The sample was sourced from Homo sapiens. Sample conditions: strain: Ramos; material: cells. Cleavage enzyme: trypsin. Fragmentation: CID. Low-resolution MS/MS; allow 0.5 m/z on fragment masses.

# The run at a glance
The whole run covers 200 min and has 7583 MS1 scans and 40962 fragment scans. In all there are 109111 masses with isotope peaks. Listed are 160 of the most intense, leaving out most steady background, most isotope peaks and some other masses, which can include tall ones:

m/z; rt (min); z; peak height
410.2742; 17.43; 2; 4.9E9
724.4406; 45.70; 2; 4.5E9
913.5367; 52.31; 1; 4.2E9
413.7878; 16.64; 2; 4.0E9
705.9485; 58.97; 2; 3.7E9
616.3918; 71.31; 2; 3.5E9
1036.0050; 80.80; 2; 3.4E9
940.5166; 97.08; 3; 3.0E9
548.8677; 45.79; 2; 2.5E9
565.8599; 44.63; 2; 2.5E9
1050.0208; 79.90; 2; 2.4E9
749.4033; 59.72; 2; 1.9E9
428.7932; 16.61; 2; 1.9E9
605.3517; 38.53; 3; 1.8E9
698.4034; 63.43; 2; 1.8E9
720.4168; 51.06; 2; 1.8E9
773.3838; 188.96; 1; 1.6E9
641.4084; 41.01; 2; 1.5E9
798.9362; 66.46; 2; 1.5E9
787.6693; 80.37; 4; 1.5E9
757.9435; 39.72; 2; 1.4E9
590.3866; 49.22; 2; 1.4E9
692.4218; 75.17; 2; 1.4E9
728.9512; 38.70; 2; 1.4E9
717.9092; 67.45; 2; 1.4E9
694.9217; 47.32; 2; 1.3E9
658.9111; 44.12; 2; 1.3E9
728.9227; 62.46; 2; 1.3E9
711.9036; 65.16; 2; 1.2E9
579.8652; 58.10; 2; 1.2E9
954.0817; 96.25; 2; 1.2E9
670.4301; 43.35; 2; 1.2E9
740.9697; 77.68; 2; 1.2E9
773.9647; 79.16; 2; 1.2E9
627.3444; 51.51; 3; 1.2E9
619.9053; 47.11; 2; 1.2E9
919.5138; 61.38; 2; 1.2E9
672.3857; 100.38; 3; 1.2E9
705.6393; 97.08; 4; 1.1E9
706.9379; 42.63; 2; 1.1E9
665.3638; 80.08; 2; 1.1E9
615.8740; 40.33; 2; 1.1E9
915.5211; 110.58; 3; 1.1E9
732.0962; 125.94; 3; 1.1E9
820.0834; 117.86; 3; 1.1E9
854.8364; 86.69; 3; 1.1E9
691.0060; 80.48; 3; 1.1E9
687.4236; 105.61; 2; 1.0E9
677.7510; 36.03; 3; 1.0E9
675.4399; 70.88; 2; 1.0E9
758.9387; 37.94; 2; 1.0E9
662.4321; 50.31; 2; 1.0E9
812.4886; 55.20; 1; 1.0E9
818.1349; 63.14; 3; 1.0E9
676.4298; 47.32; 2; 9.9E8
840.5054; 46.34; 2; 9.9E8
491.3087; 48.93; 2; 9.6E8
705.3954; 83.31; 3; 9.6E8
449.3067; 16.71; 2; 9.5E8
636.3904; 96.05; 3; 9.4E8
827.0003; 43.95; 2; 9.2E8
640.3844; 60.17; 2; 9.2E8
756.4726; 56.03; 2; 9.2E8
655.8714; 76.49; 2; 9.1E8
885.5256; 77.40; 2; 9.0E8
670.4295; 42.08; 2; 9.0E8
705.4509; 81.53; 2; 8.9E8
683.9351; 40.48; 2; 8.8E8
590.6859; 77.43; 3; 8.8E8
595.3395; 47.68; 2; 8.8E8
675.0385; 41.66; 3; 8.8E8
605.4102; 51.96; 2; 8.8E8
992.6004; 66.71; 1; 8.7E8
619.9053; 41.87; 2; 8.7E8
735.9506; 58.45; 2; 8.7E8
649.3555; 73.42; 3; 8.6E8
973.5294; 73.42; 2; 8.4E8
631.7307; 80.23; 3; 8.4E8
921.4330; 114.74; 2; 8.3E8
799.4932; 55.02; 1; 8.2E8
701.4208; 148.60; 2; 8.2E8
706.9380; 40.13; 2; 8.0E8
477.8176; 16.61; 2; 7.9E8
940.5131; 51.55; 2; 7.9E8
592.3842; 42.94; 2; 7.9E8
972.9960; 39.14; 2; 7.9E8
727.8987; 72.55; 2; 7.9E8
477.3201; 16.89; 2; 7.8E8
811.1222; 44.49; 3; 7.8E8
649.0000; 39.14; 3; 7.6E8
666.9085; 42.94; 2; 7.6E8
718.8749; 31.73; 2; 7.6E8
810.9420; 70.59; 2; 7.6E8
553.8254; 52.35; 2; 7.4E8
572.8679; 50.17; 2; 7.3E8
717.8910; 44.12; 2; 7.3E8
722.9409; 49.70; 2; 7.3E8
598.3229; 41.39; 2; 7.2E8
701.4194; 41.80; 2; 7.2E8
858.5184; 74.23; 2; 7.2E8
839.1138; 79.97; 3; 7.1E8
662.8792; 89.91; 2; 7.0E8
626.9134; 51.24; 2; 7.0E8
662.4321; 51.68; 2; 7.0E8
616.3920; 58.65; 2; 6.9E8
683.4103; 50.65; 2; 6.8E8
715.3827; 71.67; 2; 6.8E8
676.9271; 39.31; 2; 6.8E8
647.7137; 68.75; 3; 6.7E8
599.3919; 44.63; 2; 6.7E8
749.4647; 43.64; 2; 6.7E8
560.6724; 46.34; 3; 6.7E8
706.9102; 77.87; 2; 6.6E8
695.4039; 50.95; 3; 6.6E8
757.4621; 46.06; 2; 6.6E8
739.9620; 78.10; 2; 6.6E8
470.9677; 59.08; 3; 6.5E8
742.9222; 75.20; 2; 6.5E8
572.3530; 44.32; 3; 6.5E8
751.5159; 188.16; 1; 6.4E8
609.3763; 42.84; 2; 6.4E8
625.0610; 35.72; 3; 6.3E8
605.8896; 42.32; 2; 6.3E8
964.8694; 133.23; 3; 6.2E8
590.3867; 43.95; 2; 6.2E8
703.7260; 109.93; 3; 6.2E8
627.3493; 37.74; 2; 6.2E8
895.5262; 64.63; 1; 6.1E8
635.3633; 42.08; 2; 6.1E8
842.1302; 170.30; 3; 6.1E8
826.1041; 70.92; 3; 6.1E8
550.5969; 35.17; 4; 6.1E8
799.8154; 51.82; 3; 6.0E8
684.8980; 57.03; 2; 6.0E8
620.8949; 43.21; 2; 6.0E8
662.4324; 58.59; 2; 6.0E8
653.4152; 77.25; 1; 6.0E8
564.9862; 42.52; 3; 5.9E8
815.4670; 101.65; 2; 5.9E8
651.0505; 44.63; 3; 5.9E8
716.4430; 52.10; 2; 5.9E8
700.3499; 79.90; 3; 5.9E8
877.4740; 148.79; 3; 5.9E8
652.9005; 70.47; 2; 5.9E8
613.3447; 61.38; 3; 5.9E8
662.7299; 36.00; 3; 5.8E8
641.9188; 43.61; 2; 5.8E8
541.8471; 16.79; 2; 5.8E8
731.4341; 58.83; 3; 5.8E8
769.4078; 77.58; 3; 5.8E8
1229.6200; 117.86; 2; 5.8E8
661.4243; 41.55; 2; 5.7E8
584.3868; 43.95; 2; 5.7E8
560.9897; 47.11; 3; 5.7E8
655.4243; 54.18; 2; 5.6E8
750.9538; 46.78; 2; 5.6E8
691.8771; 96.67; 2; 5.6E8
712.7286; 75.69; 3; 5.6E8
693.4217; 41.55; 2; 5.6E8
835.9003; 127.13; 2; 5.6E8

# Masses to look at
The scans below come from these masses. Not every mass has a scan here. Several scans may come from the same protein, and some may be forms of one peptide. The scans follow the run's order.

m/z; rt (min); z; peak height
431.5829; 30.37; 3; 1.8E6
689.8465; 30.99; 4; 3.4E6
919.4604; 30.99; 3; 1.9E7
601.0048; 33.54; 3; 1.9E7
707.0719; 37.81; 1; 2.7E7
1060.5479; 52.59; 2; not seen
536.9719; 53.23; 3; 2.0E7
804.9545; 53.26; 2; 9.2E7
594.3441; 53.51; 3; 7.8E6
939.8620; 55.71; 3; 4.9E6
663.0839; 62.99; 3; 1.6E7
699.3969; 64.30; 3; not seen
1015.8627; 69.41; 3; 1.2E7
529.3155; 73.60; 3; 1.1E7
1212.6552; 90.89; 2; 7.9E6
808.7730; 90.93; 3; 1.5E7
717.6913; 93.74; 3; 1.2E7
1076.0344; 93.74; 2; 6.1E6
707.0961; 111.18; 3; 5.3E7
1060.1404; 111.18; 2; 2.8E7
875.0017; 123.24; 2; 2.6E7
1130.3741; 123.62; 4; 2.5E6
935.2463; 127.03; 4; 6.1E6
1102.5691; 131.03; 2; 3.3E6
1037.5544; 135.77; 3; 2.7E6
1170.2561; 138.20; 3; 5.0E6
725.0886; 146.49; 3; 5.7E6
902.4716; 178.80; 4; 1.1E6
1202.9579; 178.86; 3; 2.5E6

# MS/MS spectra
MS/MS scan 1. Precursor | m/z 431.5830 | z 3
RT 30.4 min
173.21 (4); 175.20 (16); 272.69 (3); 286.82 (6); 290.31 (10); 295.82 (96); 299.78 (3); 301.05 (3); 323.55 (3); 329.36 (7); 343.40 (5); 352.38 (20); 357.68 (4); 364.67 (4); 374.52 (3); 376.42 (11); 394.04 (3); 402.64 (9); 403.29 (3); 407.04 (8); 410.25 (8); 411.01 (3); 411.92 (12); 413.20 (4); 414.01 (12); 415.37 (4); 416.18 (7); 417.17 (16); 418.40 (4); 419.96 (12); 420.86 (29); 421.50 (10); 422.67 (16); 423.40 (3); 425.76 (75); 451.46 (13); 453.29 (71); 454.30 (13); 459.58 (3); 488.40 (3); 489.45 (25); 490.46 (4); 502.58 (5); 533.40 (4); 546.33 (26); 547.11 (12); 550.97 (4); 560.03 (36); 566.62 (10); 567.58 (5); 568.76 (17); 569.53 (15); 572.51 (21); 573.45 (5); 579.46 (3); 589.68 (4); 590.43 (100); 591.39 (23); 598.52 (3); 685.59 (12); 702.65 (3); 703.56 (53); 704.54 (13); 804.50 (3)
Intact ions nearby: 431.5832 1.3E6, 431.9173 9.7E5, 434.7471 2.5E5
Best candidate: [TMTpro]-ALTLHYDR
Chance of being right: 99%
Could also be: none
From: Store-operated calcium entry-associated regulatory factor (SARAF, Q96BY9)
Annotation: 175.20 = y1, 290.31 = y2, 295.82 = y4++, 352.38 = y5++ or b4++, 376.42 = b1, 402.64 = y6++, 411.92 = b5-H2O++, 420.86 = b5++, 425.76 = p-H2O+++, 453.29 = y3, 454.30 = y3 isotope, 489.45 = b2, 490.46 = b2 isotope, 560.03 = b7++, 572.51 = b3-H2O, 573.45 = b3-H2O isotope, 590.43 = b3 or y4, 703.56 = b4, 704.54 = b4 isotope, 804.50 = y6

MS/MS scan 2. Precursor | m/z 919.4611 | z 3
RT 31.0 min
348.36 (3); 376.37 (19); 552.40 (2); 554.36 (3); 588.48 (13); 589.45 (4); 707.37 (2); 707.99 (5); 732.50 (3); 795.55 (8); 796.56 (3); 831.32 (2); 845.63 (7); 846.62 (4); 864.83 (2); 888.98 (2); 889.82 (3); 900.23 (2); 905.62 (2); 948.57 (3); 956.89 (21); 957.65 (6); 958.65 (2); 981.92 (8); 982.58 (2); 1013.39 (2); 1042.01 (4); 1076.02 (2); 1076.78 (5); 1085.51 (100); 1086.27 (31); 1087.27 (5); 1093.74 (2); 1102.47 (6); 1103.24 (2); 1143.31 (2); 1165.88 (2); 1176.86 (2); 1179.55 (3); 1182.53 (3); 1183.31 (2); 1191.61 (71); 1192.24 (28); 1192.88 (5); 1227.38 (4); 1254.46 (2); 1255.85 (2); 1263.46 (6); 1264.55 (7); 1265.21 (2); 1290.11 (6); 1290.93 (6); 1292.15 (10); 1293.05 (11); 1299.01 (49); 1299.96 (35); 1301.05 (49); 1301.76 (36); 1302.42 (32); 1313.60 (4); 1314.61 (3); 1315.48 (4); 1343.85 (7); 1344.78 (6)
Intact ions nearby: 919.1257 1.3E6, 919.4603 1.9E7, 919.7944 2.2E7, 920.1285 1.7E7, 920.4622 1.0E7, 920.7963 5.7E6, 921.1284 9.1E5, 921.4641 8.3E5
Best candidate: [TMTpro]-APDSGLPSGGGGRPGC[Carbamidomethyl]AYPGSPGPGAR
Chance of being right: 99%
Could also be: none
From: F-box only protein 46 (FBXO46, Q6PJ61)
Annotation: 348.36 = a1, 376.37 = b1, 554.36 = y6, 588.48 = b3, 589.45 = b3 isotope, 732.50 = b5, 795.55 = y9, 796.56 = y9 isotope, 845.63 = b6, 846.62 = b6 isotope, 956.89 = y21++, 1085.51 = y24++, 1343.85 = y14, 1344.78 = y14 isotope

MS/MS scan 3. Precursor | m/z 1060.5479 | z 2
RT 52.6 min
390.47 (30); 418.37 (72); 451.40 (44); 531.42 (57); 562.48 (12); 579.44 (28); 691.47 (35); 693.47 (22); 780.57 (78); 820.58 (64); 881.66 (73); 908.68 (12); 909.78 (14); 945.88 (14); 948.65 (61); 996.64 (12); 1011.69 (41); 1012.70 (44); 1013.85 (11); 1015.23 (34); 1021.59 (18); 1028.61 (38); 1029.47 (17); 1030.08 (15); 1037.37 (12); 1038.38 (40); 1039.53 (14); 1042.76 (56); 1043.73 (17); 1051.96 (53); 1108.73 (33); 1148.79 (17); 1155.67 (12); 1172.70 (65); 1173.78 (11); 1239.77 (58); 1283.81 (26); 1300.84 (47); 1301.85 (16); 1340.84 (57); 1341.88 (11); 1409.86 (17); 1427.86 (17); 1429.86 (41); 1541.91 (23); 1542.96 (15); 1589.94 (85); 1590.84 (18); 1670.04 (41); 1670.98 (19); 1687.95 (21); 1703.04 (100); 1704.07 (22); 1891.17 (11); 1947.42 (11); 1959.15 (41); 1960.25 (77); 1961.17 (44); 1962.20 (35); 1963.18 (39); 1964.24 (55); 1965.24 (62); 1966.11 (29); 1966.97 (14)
Best candidate: [TMTpro]-ILC[Carbamidomethyl]EQC[Carbamidomethyl]MTSNQK[TMTpro]
Chance of being right: 99%
Could also be: none
From: Transcriptional repressor p66-beta (GATAD2B, Q8WXI9)
Annotation: 390.47 = a1, 418.37 = b1, 451.40 = y1, 531.42 = b2, 562.48 = y2-NH3, 579.44 = y2, 691.47 = b3, 693.47 = y3, 780.57 = y4, 820.58 = b4, 881.66 = y5, 948.65 = b5, 1012.70 = y6, 1013.85 = y6 isotope, 1051.96 = p-H2O++, 1108.73 = b6, 1155.67 = y7-NH3, 1172.70 = y7, 1173.78 = y7 isotope, 1239.77 = b7, 1283.81 = y8-NH3, 1300.84 = y8, 1301.85 = y8 isotope, 1340.84 = b8, 1341.88 = b8 isotope, 1409.86 = b9-H2O, 1427.86 = b9, 1429.86 = y9, 1541.91 = b10, 1542.96 = b10 isotope, 1589.94 = y10, 1590.84 = y10 isotope, 1670.04 = b11, 1670.98 = b11 isotope, 1703.04 = y11, 1704.07 = y11 isotope

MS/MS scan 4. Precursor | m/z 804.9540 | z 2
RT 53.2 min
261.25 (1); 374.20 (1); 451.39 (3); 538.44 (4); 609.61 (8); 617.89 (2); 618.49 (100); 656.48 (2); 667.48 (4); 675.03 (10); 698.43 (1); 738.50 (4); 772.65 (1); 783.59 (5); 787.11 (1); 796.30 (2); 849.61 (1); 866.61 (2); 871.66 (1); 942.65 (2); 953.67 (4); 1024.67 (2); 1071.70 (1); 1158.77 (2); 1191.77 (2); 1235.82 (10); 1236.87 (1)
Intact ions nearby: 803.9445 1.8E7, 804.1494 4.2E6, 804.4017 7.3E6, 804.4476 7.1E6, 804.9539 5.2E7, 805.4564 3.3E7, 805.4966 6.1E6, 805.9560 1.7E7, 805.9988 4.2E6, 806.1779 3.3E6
Best candidate: FLIPNASQAESK[TMTpro]
Chance of being right: 99%
Could also be: none
From: 14-3-3 protein zeta/delta (YWHAZ, P63104)
Annotation: 261.25 = b2, 451.39 = y1, 538.44 = y2, 609.61 = y9-H2O++, 618.49 = y9++, 656.48 = b6, 667.48 = y3, 675.03 = y10++, 738.50 = y4, 796.30 = p-H2O++, 866.61 = y5, 871.66 = b8, 942.65 = b9, 953.67 = y6, 1071.70 = b10, 1158.77 = b11, 1235.82 = y9, 1236.87 = y9 isotope

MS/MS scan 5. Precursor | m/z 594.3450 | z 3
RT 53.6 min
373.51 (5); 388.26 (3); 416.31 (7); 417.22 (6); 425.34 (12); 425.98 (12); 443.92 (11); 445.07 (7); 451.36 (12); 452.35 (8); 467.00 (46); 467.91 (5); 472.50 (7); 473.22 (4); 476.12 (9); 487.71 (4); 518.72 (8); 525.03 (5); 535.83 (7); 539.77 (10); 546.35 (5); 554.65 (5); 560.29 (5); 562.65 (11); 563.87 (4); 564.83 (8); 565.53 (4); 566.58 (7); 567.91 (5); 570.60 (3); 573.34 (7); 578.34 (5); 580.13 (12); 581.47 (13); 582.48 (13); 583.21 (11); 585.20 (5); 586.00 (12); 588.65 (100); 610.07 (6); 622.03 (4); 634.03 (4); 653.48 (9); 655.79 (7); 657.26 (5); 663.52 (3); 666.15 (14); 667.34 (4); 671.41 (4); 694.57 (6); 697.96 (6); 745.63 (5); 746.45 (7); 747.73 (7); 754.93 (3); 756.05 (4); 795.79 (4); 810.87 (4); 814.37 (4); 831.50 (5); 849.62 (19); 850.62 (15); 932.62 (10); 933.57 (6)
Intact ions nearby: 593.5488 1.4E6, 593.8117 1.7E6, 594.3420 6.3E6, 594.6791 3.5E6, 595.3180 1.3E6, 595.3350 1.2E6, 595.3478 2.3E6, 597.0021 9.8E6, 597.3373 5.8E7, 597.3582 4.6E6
Best candidate: [TMTpro]-FEIHTPVSDK[TMTpro]
Chance of being right: 99%
Could also be: none
From: Transcription termination factor 1 (TTF1, Q15361)
Annotation: 425.34 = y5++, 451.36 = y1, 467.00 = b5++, 476.12 = y6++, 564.83 = b7++, 581.47 = b2, 588.65 = p-H2O+++, 653.48 = y3, 666.15 = b9++, 694.57 = b3, 849.62 = y5, 932.62 = b5

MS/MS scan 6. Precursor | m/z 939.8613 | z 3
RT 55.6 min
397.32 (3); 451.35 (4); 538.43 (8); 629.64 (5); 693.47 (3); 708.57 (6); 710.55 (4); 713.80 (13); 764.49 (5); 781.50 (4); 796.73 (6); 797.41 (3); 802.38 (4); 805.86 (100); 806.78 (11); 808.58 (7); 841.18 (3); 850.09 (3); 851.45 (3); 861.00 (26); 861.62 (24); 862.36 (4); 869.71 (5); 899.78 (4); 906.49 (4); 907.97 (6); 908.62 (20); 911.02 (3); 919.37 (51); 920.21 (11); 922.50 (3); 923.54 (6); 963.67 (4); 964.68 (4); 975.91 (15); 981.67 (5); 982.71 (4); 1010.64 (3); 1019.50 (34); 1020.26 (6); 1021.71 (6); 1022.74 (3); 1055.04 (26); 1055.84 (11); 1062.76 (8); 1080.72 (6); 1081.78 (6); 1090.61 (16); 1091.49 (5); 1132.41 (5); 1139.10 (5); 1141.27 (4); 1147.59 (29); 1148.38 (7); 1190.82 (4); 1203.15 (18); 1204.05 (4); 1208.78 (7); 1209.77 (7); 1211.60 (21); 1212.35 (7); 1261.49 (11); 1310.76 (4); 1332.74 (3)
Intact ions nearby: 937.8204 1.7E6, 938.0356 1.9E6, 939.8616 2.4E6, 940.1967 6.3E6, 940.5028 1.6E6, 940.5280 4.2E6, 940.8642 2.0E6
Best candidate: TPVVQNAASIVQPSPAHVGQQGLSK[TMTpro]
Chance of being right: 99%
Could also be: none
From: Transcriptional repressor p66-beta (GATAD2B, Q8WXI9)
Annotation: 397.32 = b4, 451.35 = y1, 538.43 = y2, 708.57 = y4, 710.55 = b7, 713.80 = y11++, 764.49 = b8-NH3, 781.50 = b8, 805.86 = y13++, 851.45 = b9-NH3, 869.71 = y14++, 919.37 = y15++, 975.91 = y16++, 981.67 = b10, 1019.50 = y17++, 1021.71 = y7, 1022.74 = y7 isotope, 1055.04 = y18++, 1080.72 = b11, 1147.59 = y20++, 1208.78 = b12, 1211.60 = y21++

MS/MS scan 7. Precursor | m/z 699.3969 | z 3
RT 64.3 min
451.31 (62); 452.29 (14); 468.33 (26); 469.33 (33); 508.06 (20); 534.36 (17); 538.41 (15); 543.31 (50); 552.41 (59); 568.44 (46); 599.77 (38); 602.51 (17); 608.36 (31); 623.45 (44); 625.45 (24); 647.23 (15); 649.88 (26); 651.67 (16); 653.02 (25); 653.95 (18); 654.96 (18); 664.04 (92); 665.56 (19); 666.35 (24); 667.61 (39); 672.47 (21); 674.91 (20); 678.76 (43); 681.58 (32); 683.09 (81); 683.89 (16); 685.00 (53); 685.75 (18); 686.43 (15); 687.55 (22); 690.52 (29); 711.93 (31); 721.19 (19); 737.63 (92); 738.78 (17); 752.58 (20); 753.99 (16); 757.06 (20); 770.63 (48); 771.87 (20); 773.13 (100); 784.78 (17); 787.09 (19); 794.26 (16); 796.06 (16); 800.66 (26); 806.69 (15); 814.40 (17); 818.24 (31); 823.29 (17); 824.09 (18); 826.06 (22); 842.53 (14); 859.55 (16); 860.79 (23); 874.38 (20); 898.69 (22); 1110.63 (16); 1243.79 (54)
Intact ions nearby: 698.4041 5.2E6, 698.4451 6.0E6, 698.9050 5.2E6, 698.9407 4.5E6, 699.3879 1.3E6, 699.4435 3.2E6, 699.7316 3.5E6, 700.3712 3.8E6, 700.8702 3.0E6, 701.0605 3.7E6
Best candidate: [TMTpro]-DHATLN[Deamidated]GALQFATK[TMTpro]
Chance of being right: 85%
Could also be: none
From: DDB1- and CUL4-associated factor 16 (DCAF16, Q9NXF7)
Annotation: 451.31 = y1, 452.29 = y1 isotope, 508.06 = b7++, 534.36 = y2-H2O or b8-H2O++, 543.31 = b8++, 552.41 = y2, 599.77 = b9++, 623.45 = y3, 664.04 = b10++, 737.63 = b11++, 752.58 = y4-H2O, 770.63 = y4 or y12++, 773.13 = b12++, 842.53 = b5, 898.69 = y5

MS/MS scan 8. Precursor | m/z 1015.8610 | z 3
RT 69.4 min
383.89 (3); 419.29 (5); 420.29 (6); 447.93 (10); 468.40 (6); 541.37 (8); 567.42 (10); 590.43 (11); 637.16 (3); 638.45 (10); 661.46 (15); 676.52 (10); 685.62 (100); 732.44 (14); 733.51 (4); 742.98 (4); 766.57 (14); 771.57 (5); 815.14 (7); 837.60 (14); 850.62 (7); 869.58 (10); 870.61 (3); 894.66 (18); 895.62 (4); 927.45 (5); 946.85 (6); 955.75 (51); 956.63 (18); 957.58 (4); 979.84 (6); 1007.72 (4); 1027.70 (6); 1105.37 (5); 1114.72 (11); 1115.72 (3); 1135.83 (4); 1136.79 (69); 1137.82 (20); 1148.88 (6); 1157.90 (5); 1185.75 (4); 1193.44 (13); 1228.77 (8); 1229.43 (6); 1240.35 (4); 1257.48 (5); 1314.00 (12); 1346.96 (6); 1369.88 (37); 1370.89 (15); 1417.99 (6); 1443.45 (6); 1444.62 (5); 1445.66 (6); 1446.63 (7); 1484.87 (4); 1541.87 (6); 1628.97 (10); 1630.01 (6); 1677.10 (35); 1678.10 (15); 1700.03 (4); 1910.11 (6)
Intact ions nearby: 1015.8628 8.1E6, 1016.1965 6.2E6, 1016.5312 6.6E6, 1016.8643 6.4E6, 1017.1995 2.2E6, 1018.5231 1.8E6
Best candidate: [TMTpro]-YVAQAGLEPLASGDPSASASHAAGITGSR
Chance of being right: 99%
Could also be: none
From: Ubiquitin carboxyl-terminal hydrolase 19 (USP19, O94966)
Annotation: 420.29 = y4, 447.93 = b6++, 468.40 = b1, 567.42 = b2, 590.43 = y6, 637.16 = y14++, 638.45 = b3, 661.46 = y7, 676.52 = y15-H2O++, 685.62 = y15++, 732.44 = y8, 733.51 = y8 isotope, 742.98 = y16++, 766.57 = b4, 771.57 = y17++, 815.14 = y18++, 837.60 = b5, 850.62 = y19++, 869.58 = y9, 870.61 = y9 isotope, 894.66 = b6, 895.62 = b6 isotope, 955.75 = y21++, 956.63 = y10, 1007.72 = b7, 1027.70 = y11, 1105.37 = y24++, 1114.72 = y12, 1115.72 = y12 isotope, 1136.79 = b8, 1137.82 = b8 isotope, 1148.88 = b21-H2O++, 1157.90 = b21++, 1185.75 = y13, 1193.44 = b22++, 1228.77 = b23++, 1240.35 = y27++, 1257.48 = b24++, 1314.00 = b25++, 1346.96 = b10, 1369.88 = y15, 1370.89 = y15 isotope, 1417.99 = b11, 1484.87 = y16, 1541.87 = y17, 1628.97 = y18, 1630.01 = y18 isotope, 1677.10 = b14, 1678.10 = b14 isotope, 1700.03 = y19, 1910.11 = y21

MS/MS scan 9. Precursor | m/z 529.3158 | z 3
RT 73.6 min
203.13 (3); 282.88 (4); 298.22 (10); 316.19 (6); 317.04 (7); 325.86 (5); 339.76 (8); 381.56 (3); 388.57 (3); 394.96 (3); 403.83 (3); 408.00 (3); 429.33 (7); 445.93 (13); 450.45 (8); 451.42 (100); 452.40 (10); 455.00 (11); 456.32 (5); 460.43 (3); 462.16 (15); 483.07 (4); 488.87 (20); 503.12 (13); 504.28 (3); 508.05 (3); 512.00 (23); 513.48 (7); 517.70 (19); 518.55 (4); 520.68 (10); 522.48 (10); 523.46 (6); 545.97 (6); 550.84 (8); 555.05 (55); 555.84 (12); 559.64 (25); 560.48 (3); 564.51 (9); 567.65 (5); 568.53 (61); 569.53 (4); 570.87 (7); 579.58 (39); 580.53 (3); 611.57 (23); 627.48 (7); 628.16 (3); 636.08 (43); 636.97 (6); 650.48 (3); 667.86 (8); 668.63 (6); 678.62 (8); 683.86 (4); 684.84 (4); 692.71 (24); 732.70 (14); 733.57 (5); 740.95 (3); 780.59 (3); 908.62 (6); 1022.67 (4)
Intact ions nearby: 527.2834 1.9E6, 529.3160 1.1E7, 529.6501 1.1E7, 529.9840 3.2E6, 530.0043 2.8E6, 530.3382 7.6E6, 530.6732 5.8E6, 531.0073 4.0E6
Best candidate: DSLLTHIQNLK[TMTpro]
Chance of being right: 99%
Could also be: none
From: Transportin-3 (TNPO3, Q9Y5L0)
Annotation: 203.13 = b2, 298.22 = b3-H2O, 316.19 = b3, 339.76 = y3++, 429.33 = b4, 445.93 = b8-H2O++, 451.42 = y1, 452.40 = y1 isotope, 455.00 = b8++, 460.43 = y5++, 462.16 = y9+++, 503.12 = b9-H2O++, 512.00 = b9++, 559.64 = b10-H2O++, 564.51 = y2, 568.53 = b10++, 579.58 = y7++, 636.08 = y8++, 678.62 = y3, 692.71 = y9++, 780.59 = b7, 908.62 = b8, 1022.67 = b9

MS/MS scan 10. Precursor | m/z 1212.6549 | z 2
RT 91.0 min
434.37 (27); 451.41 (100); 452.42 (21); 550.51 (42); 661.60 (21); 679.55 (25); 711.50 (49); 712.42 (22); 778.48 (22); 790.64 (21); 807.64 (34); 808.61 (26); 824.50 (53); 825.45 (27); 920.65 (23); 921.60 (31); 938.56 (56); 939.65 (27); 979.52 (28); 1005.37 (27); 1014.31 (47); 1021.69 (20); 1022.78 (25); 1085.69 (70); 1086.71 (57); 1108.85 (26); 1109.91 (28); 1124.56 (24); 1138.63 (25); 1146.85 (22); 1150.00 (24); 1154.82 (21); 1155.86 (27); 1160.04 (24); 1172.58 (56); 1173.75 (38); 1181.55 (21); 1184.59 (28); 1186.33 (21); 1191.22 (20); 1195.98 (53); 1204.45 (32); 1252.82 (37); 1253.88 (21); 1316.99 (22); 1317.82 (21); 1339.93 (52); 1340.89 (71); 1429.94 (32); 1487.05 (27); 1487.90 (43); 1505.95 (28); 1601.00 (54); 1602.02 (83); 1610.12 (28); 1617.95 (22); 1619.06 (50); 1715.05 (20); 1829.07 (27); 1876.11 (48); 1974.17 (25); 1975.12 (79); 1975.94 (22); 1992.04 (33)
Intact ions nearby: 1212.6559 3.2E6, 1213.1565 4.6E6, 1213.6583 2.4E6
Best candidate: [TMTpro]-EYNLNFSGSSTIQEVK[TMTpro]
Chance of being right: 99%
Could also be: none
From: FAS-associated factor 1 (FAF1, Q9UNN5)
Annotation: 434.37 = b1, 451.41 = y1, 452.42 = y1 isotope, 550.51 = y2, 661.60 = y3-H2O or y10-H2O++, 679.55 = y3, 711.50 = b3, 712.42 = b3 isotope, 790.64 = y4-NH3, 807.64 = y4, 824.50 = b4, 825.45 = b4 isotope, 920.65 = y5, 921.60 = b5-NH3, 938.56 = b5, 939.65 = b5 isotope, 1021.69 = y6, 1085.69 = b6, 1086.71 = b6 isotope, 1108.85 = y7, 1154.82 = b7-H2O, 1172.58 = b7, 1173.75 = b7 isotope, 1195.98 = y8, 1252.82 = y9, 1253.88 = y9 isotope, 1339.93 = y10, 1487.05 = y11, 1601.00 = y12, 1617.95 = b12, 1974.17 = b15 or y15-NH3

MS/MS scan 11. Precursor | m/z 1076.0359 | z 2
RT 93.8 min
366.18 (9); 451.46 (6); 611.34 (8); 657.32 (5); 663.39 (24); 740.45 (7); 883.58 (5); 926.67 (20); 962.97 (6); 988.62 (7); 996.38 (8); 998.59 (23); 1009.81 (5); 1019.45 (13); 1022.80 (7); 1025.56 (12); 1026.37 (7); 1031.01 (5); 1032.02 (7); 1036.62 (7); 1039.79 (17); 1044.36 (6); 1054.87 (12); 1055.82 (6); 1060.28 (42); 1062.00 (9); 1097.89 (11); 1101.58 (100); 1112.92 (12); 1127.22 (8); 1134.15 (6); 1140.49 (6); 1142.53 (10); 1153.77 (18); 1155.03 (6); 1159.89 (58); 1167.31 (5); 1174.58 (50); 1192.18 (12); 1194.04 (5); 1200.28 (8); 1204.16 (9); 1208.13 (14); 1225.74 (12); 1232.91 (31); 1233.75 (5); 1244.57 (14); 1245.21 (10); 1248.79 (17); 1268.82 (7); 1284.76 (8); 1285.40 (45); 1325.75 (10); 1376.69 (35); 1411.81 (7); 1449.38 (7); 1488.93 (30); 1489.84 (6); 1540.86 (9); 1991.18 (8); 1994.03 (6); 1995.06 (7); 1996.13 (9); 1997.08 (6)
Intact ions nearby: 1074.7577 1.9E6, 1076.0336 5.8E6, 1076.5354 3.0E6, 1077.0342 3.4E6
Best candidate: [TMTpro]-GWDGYDVQWEC[Carbamidomethyl]K[TMTpro]
Chance of being right: 99%
Could also be: none
From: Store-operated calcium entry-associated regulatory factor (SARAF, Q96BY9)
Annotation: 451.46 = y1, 611.34 = y2, 663.39 = b3, 740.45 = y3, 883.58 = b5, 926.67 = y4, 998.59 = b6, 1036.62 = y5-H2O, 1054.87 = y5, 1055.82 = y5 isotope, 1153.77 = y6, 1225.74 = b8, 1268.82 = y7, 1411.81 = b9, 1488.93 = y9, 1489.84 = y9 isotope, 1540.86 = b10

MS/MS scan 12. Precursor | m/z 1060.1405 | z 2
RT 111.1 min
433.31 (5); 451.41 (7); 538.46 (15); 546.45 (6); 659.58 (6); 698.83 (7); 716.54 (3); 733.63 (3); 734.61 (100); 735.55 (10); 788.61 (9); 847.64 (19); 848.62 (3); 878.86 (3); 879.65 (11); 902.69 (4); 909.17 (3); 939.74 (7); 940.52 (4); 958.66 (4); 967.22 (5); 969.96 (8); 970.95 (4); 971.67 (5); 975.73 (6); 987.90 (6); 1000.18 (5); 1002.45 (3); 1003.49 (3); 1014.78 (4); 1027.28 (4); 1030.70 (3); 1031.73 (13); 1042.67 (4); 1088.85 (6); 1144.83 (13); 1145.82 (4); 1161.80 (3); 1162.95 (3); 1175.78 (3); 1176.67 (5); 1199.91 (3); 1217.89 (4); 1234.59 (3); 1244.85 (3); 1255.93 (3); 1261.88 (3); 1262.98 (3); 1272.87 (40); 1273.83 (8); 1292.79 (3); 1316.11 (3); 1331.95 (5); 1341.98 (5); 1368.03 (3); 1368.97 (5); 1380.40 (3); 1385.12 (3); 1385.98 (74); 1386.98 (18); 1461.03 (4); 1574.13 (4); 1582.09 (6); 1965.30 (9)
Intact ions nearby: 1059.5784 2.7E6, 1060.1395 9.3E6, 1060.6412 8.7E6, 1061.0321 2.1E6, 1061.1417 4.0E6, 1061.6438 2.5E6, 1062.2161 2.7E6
Best candidate: [TMTpro]-QILENELQIPVSK[TMTpro]
Chance of being right: 99%
Could also be: none
From: FAS-associated factor 1 (FAF1, Q9UNN5)
Annotation: 433.31 = b1, 451.41 = y1, 538.46 = y2, 546.45 = b2, 659.58 = b3, 716.54 = y4-H2O, 734.61 = y4, 735.55 = y4 isotope, 788.61 = b4, 847.64 = y5, 848.62 = y5 isotope, 902.69 = b5, 958.66 = y6-NH3, 975.73 = y6, 1014.78 = b6-NH3, 1031.73 = b6, 1088.85 = y7, 1144.83 = b7, 1145.82 = b7 isotope, 1199.91 = y8-H2O, 1217.89 = y8, 1244.85 = a8, 1255.93 = b8-NH3, 1272.87 = b8, 1273.83 = b8 isotope, 1331.95 = y9, 1368.03 = b9-H2O, 1368.97 = b9-NH3, 1385.98 = b9, 1386.98 = b9 isotope, 1461.03 = y10, 1574.13 = y11, 1582.09 = b11

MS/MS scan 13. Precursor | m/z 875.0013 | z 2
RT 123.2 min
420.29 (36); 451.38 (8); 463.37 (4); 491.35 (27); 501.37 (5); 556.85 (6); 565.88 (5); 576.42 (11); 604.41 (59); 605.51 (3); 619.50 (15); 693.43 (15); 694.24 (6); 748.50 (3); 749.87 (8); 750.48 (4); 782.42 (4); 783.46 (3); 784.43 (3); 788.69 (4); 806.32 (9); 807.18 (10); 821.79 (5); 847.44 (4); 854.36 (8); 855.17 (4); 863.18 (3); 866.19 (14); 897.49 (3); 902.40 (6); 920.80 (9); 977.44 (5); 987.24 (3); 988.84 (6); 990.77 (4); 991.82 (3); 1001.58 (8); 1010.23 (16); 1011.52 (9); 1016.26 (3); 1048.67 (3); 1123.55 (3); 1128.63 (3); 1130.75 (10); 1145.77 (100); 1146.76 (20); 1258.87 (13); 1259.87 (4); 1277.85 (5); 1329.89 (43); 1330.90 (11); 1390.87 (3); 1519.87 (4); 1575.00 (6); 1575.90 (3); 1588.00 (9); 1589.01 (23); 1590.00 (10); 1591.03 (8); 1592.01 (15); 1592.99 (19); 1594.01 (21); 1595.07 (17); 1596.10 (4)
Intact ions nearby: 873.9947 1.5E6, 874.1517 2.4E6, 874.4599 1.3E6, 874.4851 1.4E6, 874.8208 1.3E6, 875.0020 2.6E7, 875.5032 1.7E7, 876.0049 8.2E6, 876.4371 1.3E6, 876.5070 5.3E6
Best candidate: [TMTpro]-DALPSNVEFLLAR
Chance of being right: 99%
Could also be: none
From: F-box only protein 46 (FBXO46, Q6PJ61)
Annotation: 420.29 = b1, 463.37 = a2, 491.35 = b2, 576.42 = a3, 604.41 = b3, 605.51 = b3 isotope, 619.50 = y5, 748.50 = y6, 788.69 = b5, 866.19 = p-H2O++, 1001.58 = b7, 1048.67 = y9, 1128.63 = y10-NH3, 1130.75 = b8, 1145.77 = y10, 1146.76 = y10 isotope, 1258.87 = y11, 1277.85 = b9, 1329.89 = y12, 1330.90 = y12 isotope, 1390.87 = b10, 1575.00 = b12, 1575.90 = b12 isotope

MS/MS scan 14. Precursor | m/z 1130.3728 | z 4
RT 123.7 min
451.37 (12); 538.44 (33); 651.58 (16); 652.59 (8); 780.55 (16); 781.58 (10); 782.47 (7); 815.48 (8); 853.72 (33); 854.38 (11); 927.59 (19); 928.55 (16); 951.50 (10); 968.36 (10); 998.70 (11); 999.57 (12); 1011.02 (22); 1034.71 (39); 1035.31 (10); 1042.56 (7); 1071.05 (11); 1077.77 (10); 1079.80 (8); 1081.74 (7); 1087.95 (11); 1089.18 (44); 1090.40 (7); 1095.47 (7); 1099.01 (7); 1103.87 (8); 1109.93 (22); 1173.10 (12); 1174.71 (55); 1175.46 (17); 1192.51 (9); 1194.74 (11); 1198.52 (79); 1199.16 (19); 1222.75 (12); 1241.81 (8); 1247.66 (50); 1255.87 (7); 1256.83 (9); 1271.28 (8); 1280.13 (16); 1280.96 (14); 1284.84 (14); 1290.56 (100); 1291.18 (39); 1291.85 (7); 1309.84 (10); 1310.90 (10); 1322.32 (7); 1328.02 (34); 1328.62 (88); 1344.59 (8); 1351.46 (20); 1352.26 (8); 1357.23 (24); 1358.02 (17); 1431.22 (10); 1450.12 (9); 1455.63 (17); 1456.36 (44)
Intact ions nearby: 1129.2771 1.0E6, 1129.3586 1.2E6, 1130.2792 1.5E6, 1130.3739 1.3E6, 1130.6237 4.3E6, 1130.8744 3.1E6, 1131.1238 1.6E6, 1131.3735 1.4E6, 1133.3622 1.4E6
Best candidate: [TMTpro]-YLAEVAAGDDK[TMTpro]K[TMTpro]GIVDQSQQAYQEAFEISK[TMTpro]
Chance of being right: 99%
Could also be: none
From: 14-3-3 protein zeta/delta (YWHAZ, P63104)
Annotation: 451.37 = y1, 538.44 = y2, 651.58 = y3, 780.55 = y4, 815.48 = b15+++, 853.72 = b16+++, 927.59 = y5, 951.50 = b6, 998.70 = y6, 1011.02 = b20+++, 1034.71 = b21+++, 1071.05 = y20+++, 1087.95 = b12++ or y16++, 1173.10 = y18++ or b14++, 1174.71 = b24+++, 1194.74 = b9, 1255.87 = y8, 1280.13 = b16++, 1291.85 = b10-H2O, 1309.84 = b10, 1310.90 = b10 isotope, 1328.02 = b28+++

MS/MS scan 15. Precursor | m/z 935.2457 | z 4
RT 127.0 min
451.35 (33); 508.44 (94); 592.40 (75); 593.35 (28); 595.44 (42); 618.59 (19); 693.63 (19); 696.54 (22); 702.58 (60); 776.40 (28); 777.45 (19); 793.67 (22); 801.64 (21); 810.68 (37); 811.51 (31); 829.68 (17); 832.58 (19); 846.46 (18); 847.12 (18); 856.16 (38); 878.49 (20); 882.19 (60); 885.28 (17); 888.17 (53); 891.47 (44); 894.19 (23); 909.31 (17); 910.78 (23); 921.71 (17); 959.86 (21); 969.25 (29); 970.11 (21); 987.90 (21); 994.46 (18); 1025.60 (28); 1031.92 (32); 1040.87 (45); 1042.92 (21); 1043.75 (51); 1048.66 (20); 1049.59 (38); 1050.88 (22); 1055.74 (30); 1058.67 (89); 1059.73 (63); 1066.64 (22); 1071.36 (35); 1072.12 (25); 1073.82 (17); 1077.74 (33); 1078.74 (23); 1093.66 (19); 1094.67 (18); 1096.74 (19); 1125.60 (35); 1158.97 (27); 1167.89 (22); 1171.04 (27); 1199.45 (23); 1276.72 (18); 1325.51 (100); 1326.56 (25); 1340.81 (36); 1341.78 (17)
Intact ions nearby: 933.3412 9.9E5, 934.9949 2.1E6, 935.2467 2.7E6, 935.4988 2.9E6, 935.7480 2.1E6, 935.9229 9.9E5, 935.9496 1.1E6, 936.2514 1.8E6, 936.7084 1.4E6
Best candidate: unassigned

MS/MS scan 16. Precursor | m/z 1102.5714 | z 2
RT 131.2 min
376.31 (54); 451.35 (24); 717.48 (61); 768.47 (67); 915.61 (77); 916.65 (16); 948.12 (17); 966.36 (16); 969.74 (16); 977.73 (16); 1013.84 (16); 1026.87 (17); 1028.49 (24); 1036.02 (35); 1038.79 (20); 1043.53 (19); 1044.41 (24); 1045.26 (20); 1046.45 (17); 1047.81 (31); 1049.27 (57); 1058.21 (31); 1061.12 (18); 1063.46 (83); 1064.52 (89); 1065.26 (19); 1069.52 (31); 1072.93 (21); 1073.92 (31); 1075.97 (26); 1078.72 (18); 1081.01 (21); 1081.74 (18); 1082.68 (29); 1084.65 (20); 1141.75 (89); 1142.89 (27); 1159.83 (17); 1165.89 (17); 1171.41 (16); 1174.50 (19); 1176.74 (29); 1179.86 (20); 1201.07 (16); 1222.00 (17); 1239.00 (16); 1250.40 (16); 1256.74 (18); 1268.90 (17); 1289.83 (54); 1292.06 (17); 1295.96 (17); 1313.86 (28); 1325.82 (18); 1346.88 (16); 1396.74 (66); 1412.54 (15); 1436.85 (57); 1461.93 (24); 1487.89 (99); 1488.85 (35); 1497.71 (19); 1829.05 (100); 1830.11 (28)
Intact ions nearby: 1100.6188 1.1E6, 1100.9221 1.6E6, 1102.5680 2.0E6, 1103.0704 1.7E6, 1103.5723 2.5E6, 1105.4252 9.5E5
Best candidate: [TMTpro]-APEDSSGDLIFPSYFVR
Chance of being right: 99%
Could also be: none
From: Intermembrane lipid transfer protein VPS13D (VPS13D, Q5THJ4)
Annotation: 376.31 = b1, 717.48 = b4, 768.47 = y6, 915.61 = y7, 916.65 = y7 isotope, 1028.49 = y8, 1063.46 = b8, 1141.75 = y9, 1142.89 = y9 isotope, 1176.74 = b9, 1256.74 = y10, 1289.83 = b10, 1313.86 = y11, 1436.85 = b11, 1487.89 = y13, 1488.85 = y13 isotope, 1829.05 = y16, 1830.11 = y16 isotope

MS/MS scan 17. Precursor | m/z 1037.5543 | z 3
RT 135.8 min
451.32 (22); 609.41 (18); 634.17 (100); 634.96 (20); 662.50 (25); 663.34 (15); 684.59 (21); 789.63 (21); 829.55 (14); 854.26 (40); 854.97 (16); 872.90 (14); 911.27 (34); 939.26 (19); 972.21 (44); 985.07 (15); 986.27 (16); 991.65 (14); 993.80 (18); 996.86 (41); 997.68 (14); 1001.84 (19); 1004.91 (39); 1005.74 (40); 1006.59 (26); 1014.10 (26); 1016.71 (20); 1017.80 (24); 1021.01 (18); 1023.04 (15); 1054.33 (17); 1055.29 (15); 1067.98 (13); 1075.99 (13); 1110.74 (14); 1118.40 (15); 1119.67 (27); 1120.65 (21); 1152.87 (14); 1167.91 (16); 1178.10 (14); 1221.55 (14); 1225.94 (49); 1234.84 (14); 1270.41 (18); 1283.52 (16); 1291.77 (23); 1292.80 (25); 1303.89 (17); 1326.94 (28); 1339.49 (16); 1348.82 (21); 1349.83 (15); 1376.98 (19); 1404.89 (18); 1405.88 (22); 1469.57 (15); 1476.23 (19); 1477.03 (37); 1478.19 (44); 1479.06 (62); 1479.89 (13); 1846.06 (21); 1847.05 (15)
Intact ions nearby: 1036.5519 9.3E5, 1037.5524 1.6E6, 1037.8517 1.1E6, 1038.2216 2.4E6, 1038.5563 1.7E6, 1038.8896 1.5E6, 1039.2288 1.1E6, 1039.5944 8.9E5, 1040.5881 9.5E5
Best candidate: [TMTpro]-LEDK[TMTpro]GDTPLELGDDC[Carbamidomethyl]SLALVWR
Chance of being right: 90%
Could also be: none
From: Ubiquitin carboxyl-terminal hydrolase 19 (USP19, O94966)
Annotation: 634.17 = b6++, 662.50 = b3, 684.59 = b7++, 789.63 = b9++, 854.26 = b10++, 872.90 = y15++, 939.26 = b12++, 996.86 = b13++, 1004.91 = y8, 1054.33 = b14++, 1119.67 = y9, 1120.65 = y9 isotope, 1234.84 = y10, 1291.77 = y11, 1404.89 = y12

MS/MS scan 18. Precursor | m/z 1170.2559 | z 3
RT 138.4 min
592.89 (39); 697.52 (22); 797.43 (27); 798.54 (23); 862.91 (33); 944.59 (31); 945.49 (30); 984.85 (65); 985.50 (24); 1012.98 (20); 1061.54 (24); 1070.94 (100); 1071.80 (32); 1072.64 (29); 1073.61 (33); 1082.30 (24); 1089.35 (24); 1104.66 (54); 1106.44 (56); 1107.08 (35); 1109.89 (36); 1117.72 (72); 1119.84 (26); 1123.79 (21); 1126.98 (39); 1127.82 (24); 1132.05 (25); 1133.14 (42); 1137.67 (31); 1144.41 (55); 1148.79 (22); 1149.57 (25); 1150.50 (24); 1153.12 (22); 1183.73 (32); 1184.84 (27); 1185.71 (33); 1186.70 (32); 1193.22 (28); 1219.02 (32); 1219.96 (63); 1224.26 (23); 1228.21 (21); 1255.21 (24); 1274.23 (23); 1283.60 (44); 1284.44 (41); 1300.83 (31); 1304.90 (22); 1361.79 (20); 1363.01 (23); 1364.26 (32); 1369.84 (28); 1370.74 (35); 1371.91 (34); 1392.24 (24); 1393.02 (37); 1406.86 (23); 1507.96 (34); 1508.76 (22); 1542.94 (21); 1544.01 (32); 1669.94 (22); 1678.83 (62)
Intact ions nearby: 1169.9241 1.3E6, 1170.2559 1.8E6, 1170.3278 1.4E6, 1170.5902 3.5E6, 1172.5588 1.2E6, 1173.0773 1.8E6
Best candidate: [TMTpro]-K[TMTpro]SPMMPEN[Deamidated]AENEGDALLQFTAEFSSR
Chance of being right: 75%
Could also be: none
From: FAS-associated factor 1 (FAF1, Q9UNN5), if the peptide is right
Annotation: 797.43 = y7, 862.91 = b10++, 944.59 = y8, 1012.98 = b13++, 1061.54 = b14-H2O++, 1070.94 = b14++, 1183.73 = b5, 1184.84 = b5 isotope, 1185.71 = y10, 1219.02 = b17++, 1274.23 = b18-H2O++, 1283.60 = b18++, 1369.84 = y12

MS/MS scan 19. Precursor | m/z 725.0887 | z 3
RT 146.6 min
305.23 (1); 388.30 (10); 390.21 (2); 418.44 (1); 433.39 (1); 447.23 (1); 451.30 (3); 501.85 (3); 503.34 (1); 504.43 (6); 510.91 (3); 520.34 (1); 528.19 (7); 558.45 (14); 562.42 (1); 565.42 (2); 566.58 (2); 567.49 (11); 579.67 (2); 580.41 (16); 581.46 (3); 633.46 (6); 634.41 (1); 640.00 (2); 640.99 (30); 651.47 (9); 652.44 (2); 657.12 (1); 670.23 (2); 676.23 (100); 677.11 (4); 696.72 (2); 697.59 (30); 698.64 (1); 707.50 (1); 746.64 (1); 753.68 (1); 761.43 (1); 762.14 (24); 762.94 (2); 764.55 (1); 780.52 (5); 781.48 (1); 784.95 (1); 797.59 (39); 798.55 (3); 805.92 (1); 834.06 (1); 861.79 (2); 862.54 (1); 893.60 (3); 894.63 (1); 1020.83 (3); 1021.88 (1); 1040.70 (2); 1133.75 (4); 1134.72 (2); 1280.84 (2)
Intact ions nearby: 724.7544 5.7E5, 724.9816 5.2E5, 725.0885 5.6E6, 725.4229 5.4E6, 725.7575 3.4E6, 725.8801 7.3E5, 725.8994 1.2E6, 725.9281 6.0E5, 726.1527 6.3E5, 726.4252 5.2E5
Best candidate: [TMTpro]-LFPQETLFLEAK[TMTpro]E
Chance of being right: 99%
Could also be: none
From: FAS-associated factor 1 (FAF1, Q9UNN5)
Annotation: 501.85 = b6-H2O++, 510.91 = b6++, 558.45 = b7-H2O++, 565.42 = b2, 567.49 = b7++, 580.41 = y2, 581.46 = y2 isotope, 633.46 = y3-H2O, 634.41 = y3-H2O isotope, 640.99 = b8++, 651.47 = y3, 652.44 = y3 isotope, 697.59 = b9++, 762.14 = b10++, 780.52 = y4, 781.48 = y4 isotope, 797.59 = b11++, 893.60 = y5, 894.63 = y5 isotope, 1020.83 = b6, 1021.88 = b6 isotope, 1040.70 = y6, 1133.75 = b7, 1134.72 = b7 isotope, 1280.84 = b8

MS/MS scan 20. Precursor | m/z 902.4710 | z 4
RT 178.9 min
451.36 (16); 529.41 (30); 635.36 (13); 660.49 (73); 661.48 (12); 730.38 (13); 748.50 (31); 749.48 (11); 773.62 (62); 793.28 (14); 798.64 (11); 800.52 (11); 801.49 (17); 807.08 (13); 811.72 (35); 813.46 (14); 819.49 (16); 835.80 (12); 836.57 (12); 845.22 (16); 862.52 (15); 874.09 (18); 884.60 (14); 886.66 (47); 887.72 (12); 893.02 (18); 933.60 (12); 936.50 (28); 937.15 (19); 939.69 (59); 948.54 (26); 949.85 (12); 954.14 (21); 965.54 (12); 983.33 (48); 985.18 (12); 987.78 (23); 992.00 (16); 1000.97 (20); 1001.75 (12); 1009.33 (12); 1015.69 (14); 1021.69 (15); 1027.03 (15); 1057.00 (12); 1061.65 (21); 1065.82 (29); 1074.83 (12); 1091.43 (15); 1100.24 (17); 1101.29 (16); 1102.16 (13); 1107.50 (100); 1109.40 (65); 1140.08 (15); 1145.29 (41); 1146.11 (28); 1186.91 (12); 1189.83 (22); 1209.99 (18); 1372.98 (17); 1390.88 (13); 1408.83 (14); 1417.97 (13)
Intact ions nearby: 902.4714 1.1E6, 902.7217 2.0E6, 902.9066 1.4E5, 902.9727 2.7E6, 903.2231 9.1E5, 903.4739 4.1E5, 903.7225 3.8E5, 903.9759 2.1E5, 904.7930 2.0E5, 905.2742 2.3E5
Best candidate: TAFDEAIAELDTLSEESYK[TMTpro]DSTLIMQLLR
Chance of being right: 99%
Could also be: none
From: 14-3-3 protein zeta/delta (YWHAZ, P63104)
Annotation: 529.41 = y4, 635.36 = b6, 660.49 = y5, 661.48 = y5 isotope, 748.50 = b7, 749.48 = b7 isotope, 773.62 = y6, 801.49 = b8-H2O, 819.49 = b8, 886.66 = y7, 887.72 = y7 isotope, 948.54 = b9, 987.78 = y8, 1061.65 = b10, 1065.82 = y15++, 1074.83 = y9, 1109.40 = y16++, 1189.83 = y10, 1209.99 = b19++, 1390.88 = b13, 1408.83 = b23-H2O++, 1417.97 = b23++

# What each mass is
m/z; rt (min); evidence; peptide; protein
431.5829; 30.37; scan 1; [TMTpro]-ALTLHYDR; SARAF
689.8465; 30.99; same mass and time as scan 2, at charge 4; [TMTpro]-APDSGLPSGGGGRPGC[Carbamidomethyl]AYPGSPGPGAR; FBXO46
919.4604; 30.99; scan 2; [TMTpro]-APDSGLPSGGGGRPGC[Carbamidomethyl]AYPGSPGPGAR; FBXO46
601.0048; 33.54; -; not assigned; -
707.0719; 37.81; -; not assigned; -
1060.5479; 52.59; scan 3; [TMTpro]-ILC[Carbamidomethyl]EQC[Carbamidomethyl]MTSNQK[TMTpro]; GATAD2B
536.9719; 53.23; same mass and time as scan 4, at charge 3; FLIPNASQAESK[TMTpro]; YWHAZ
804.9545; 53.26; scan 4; FLIPNASQAESK[TMTpro]; YWHAZ
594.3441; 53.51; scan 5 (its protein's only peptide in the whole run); [TMTpro]-FEIHTPVSDK[TMTpro]; TTF1 (rests on one peptide)
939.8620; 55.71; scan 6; TPVVQNAASIVQPSPAHVGQQGLSK[TMTpro]; GATAD2B
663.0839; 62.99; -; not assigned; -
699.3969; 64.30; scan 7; [TMTpro]-DHATLN[Deamidated]GALQFATK[TMTpro]; DCAF16
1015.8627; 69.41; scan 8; [TMTpro]-YVAQAGLEPLASGDPSASASHAAGITGSR; USP19
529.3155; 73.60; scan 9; DSLLTHIQNLK[TMTpro]; TNPO3
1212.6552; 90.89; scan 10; [TMTpro]-EYNLNFSGSSTIQEVK[TMTpro]; FAF1
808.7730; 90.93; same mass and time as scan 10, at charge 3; [TMTpro]-EYNLNFSGSSTIQEVK[TMTpro]; FAF1
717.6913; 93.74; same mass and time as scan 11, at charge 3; [TMTpro]-GWDGYDVQWEC[Carbamidomethyl]K[TMTpro]; SARAF
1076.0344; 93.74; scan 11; [TMTpro]-GWDGYDVQWEC[Carbamidomethyl]K[TMTpro]; SARAF
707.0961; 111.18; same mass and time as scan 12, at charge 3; [TMTpro]-QILENELQIPVSK[TMTpro]; FAF1
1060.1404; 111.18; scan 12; [TMTpro]-QILENELQIPVSK[TMTpro]; FAF1
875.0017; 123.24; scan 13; [TMTpro]-DALPSNVEFLLAR; FBXO46
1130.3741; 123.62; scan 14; [TMTpro]-YLAEVAAGDDK[TMTpro]K[TMTpro]GIVDQSQQAYQEAFEISK[TMTpro]; YWHAZ
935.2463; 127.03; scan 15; not assigned; -
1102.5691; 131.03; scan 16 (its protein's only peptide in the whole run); [TMTpro]-APEDSSGDLIFPSYFVR; VPS13D (rests on one peptide)
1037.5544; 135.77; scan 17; [TMTpro]-LEDK[TMTpro]GDTPLELGDDC[Carbamidomethyl]SLALVWR; USP19
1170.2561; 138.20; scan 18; [TMTpro]-K[TMTpro]SPMMPEN[Deamidated]AENEGDALLQFTAEFSSR (uncertain); FAF1, if the peptide is right
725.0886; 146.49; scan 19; [TMTpro]-LFPQETLFLEAK[TMTpro]E; FAF1
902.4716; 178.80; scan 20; TAFDEAIAELDTLSEESYK[TMTpro]DSTLIMQLLR; YWHAZ
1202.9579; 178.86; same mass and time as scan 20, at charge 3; TAFDEAIAELDTLSEESYK[TMTpro]DSTLIMQLLR; YWHAZ

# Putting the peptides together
- Scans 1 and 11: 2 peptides of Store-operated calcium entry-associated regulatory factor (SARAF, Q96BY9). These scans cover residues 44-51 and 87-98 of its 339 residues.
- Scans 2 and 13: 2 peptides of F-box only protein 46 (FBXO46, Q6PJ61). These scans cover residues 273-299 and 317-329 of its 603 residues.
- Scans 3 and 6: 2 peptides of Transcriptional repressor p66-beta (GATAD2B, Q8WXI9). These scans cover residues 200-224 and 439-450 of its 593 residues.
- Scans 4, 14 and 20: 3 peptides of 14-3-3 protein zeta/delta (YWHAZ, P63104). These scans cover residues 104-115, 128-157 and 194-222 of its 245 residues.
- Scans 8 and 17: 2 peptides of Ubiquitin carboxyl-terminal hydrolase 19 (USP19, O94966). These scans cover residues 47-75 and 1003-1024 of its 1318 residues.
- Scans 10, 12 and 19: 3 peptides of FAS-associated factor 1 (FAF1, Q9UNN5). These scans cover residues 127-139, 206-221 and 638-650 of its 650 residues. Scan 18 may belong here too.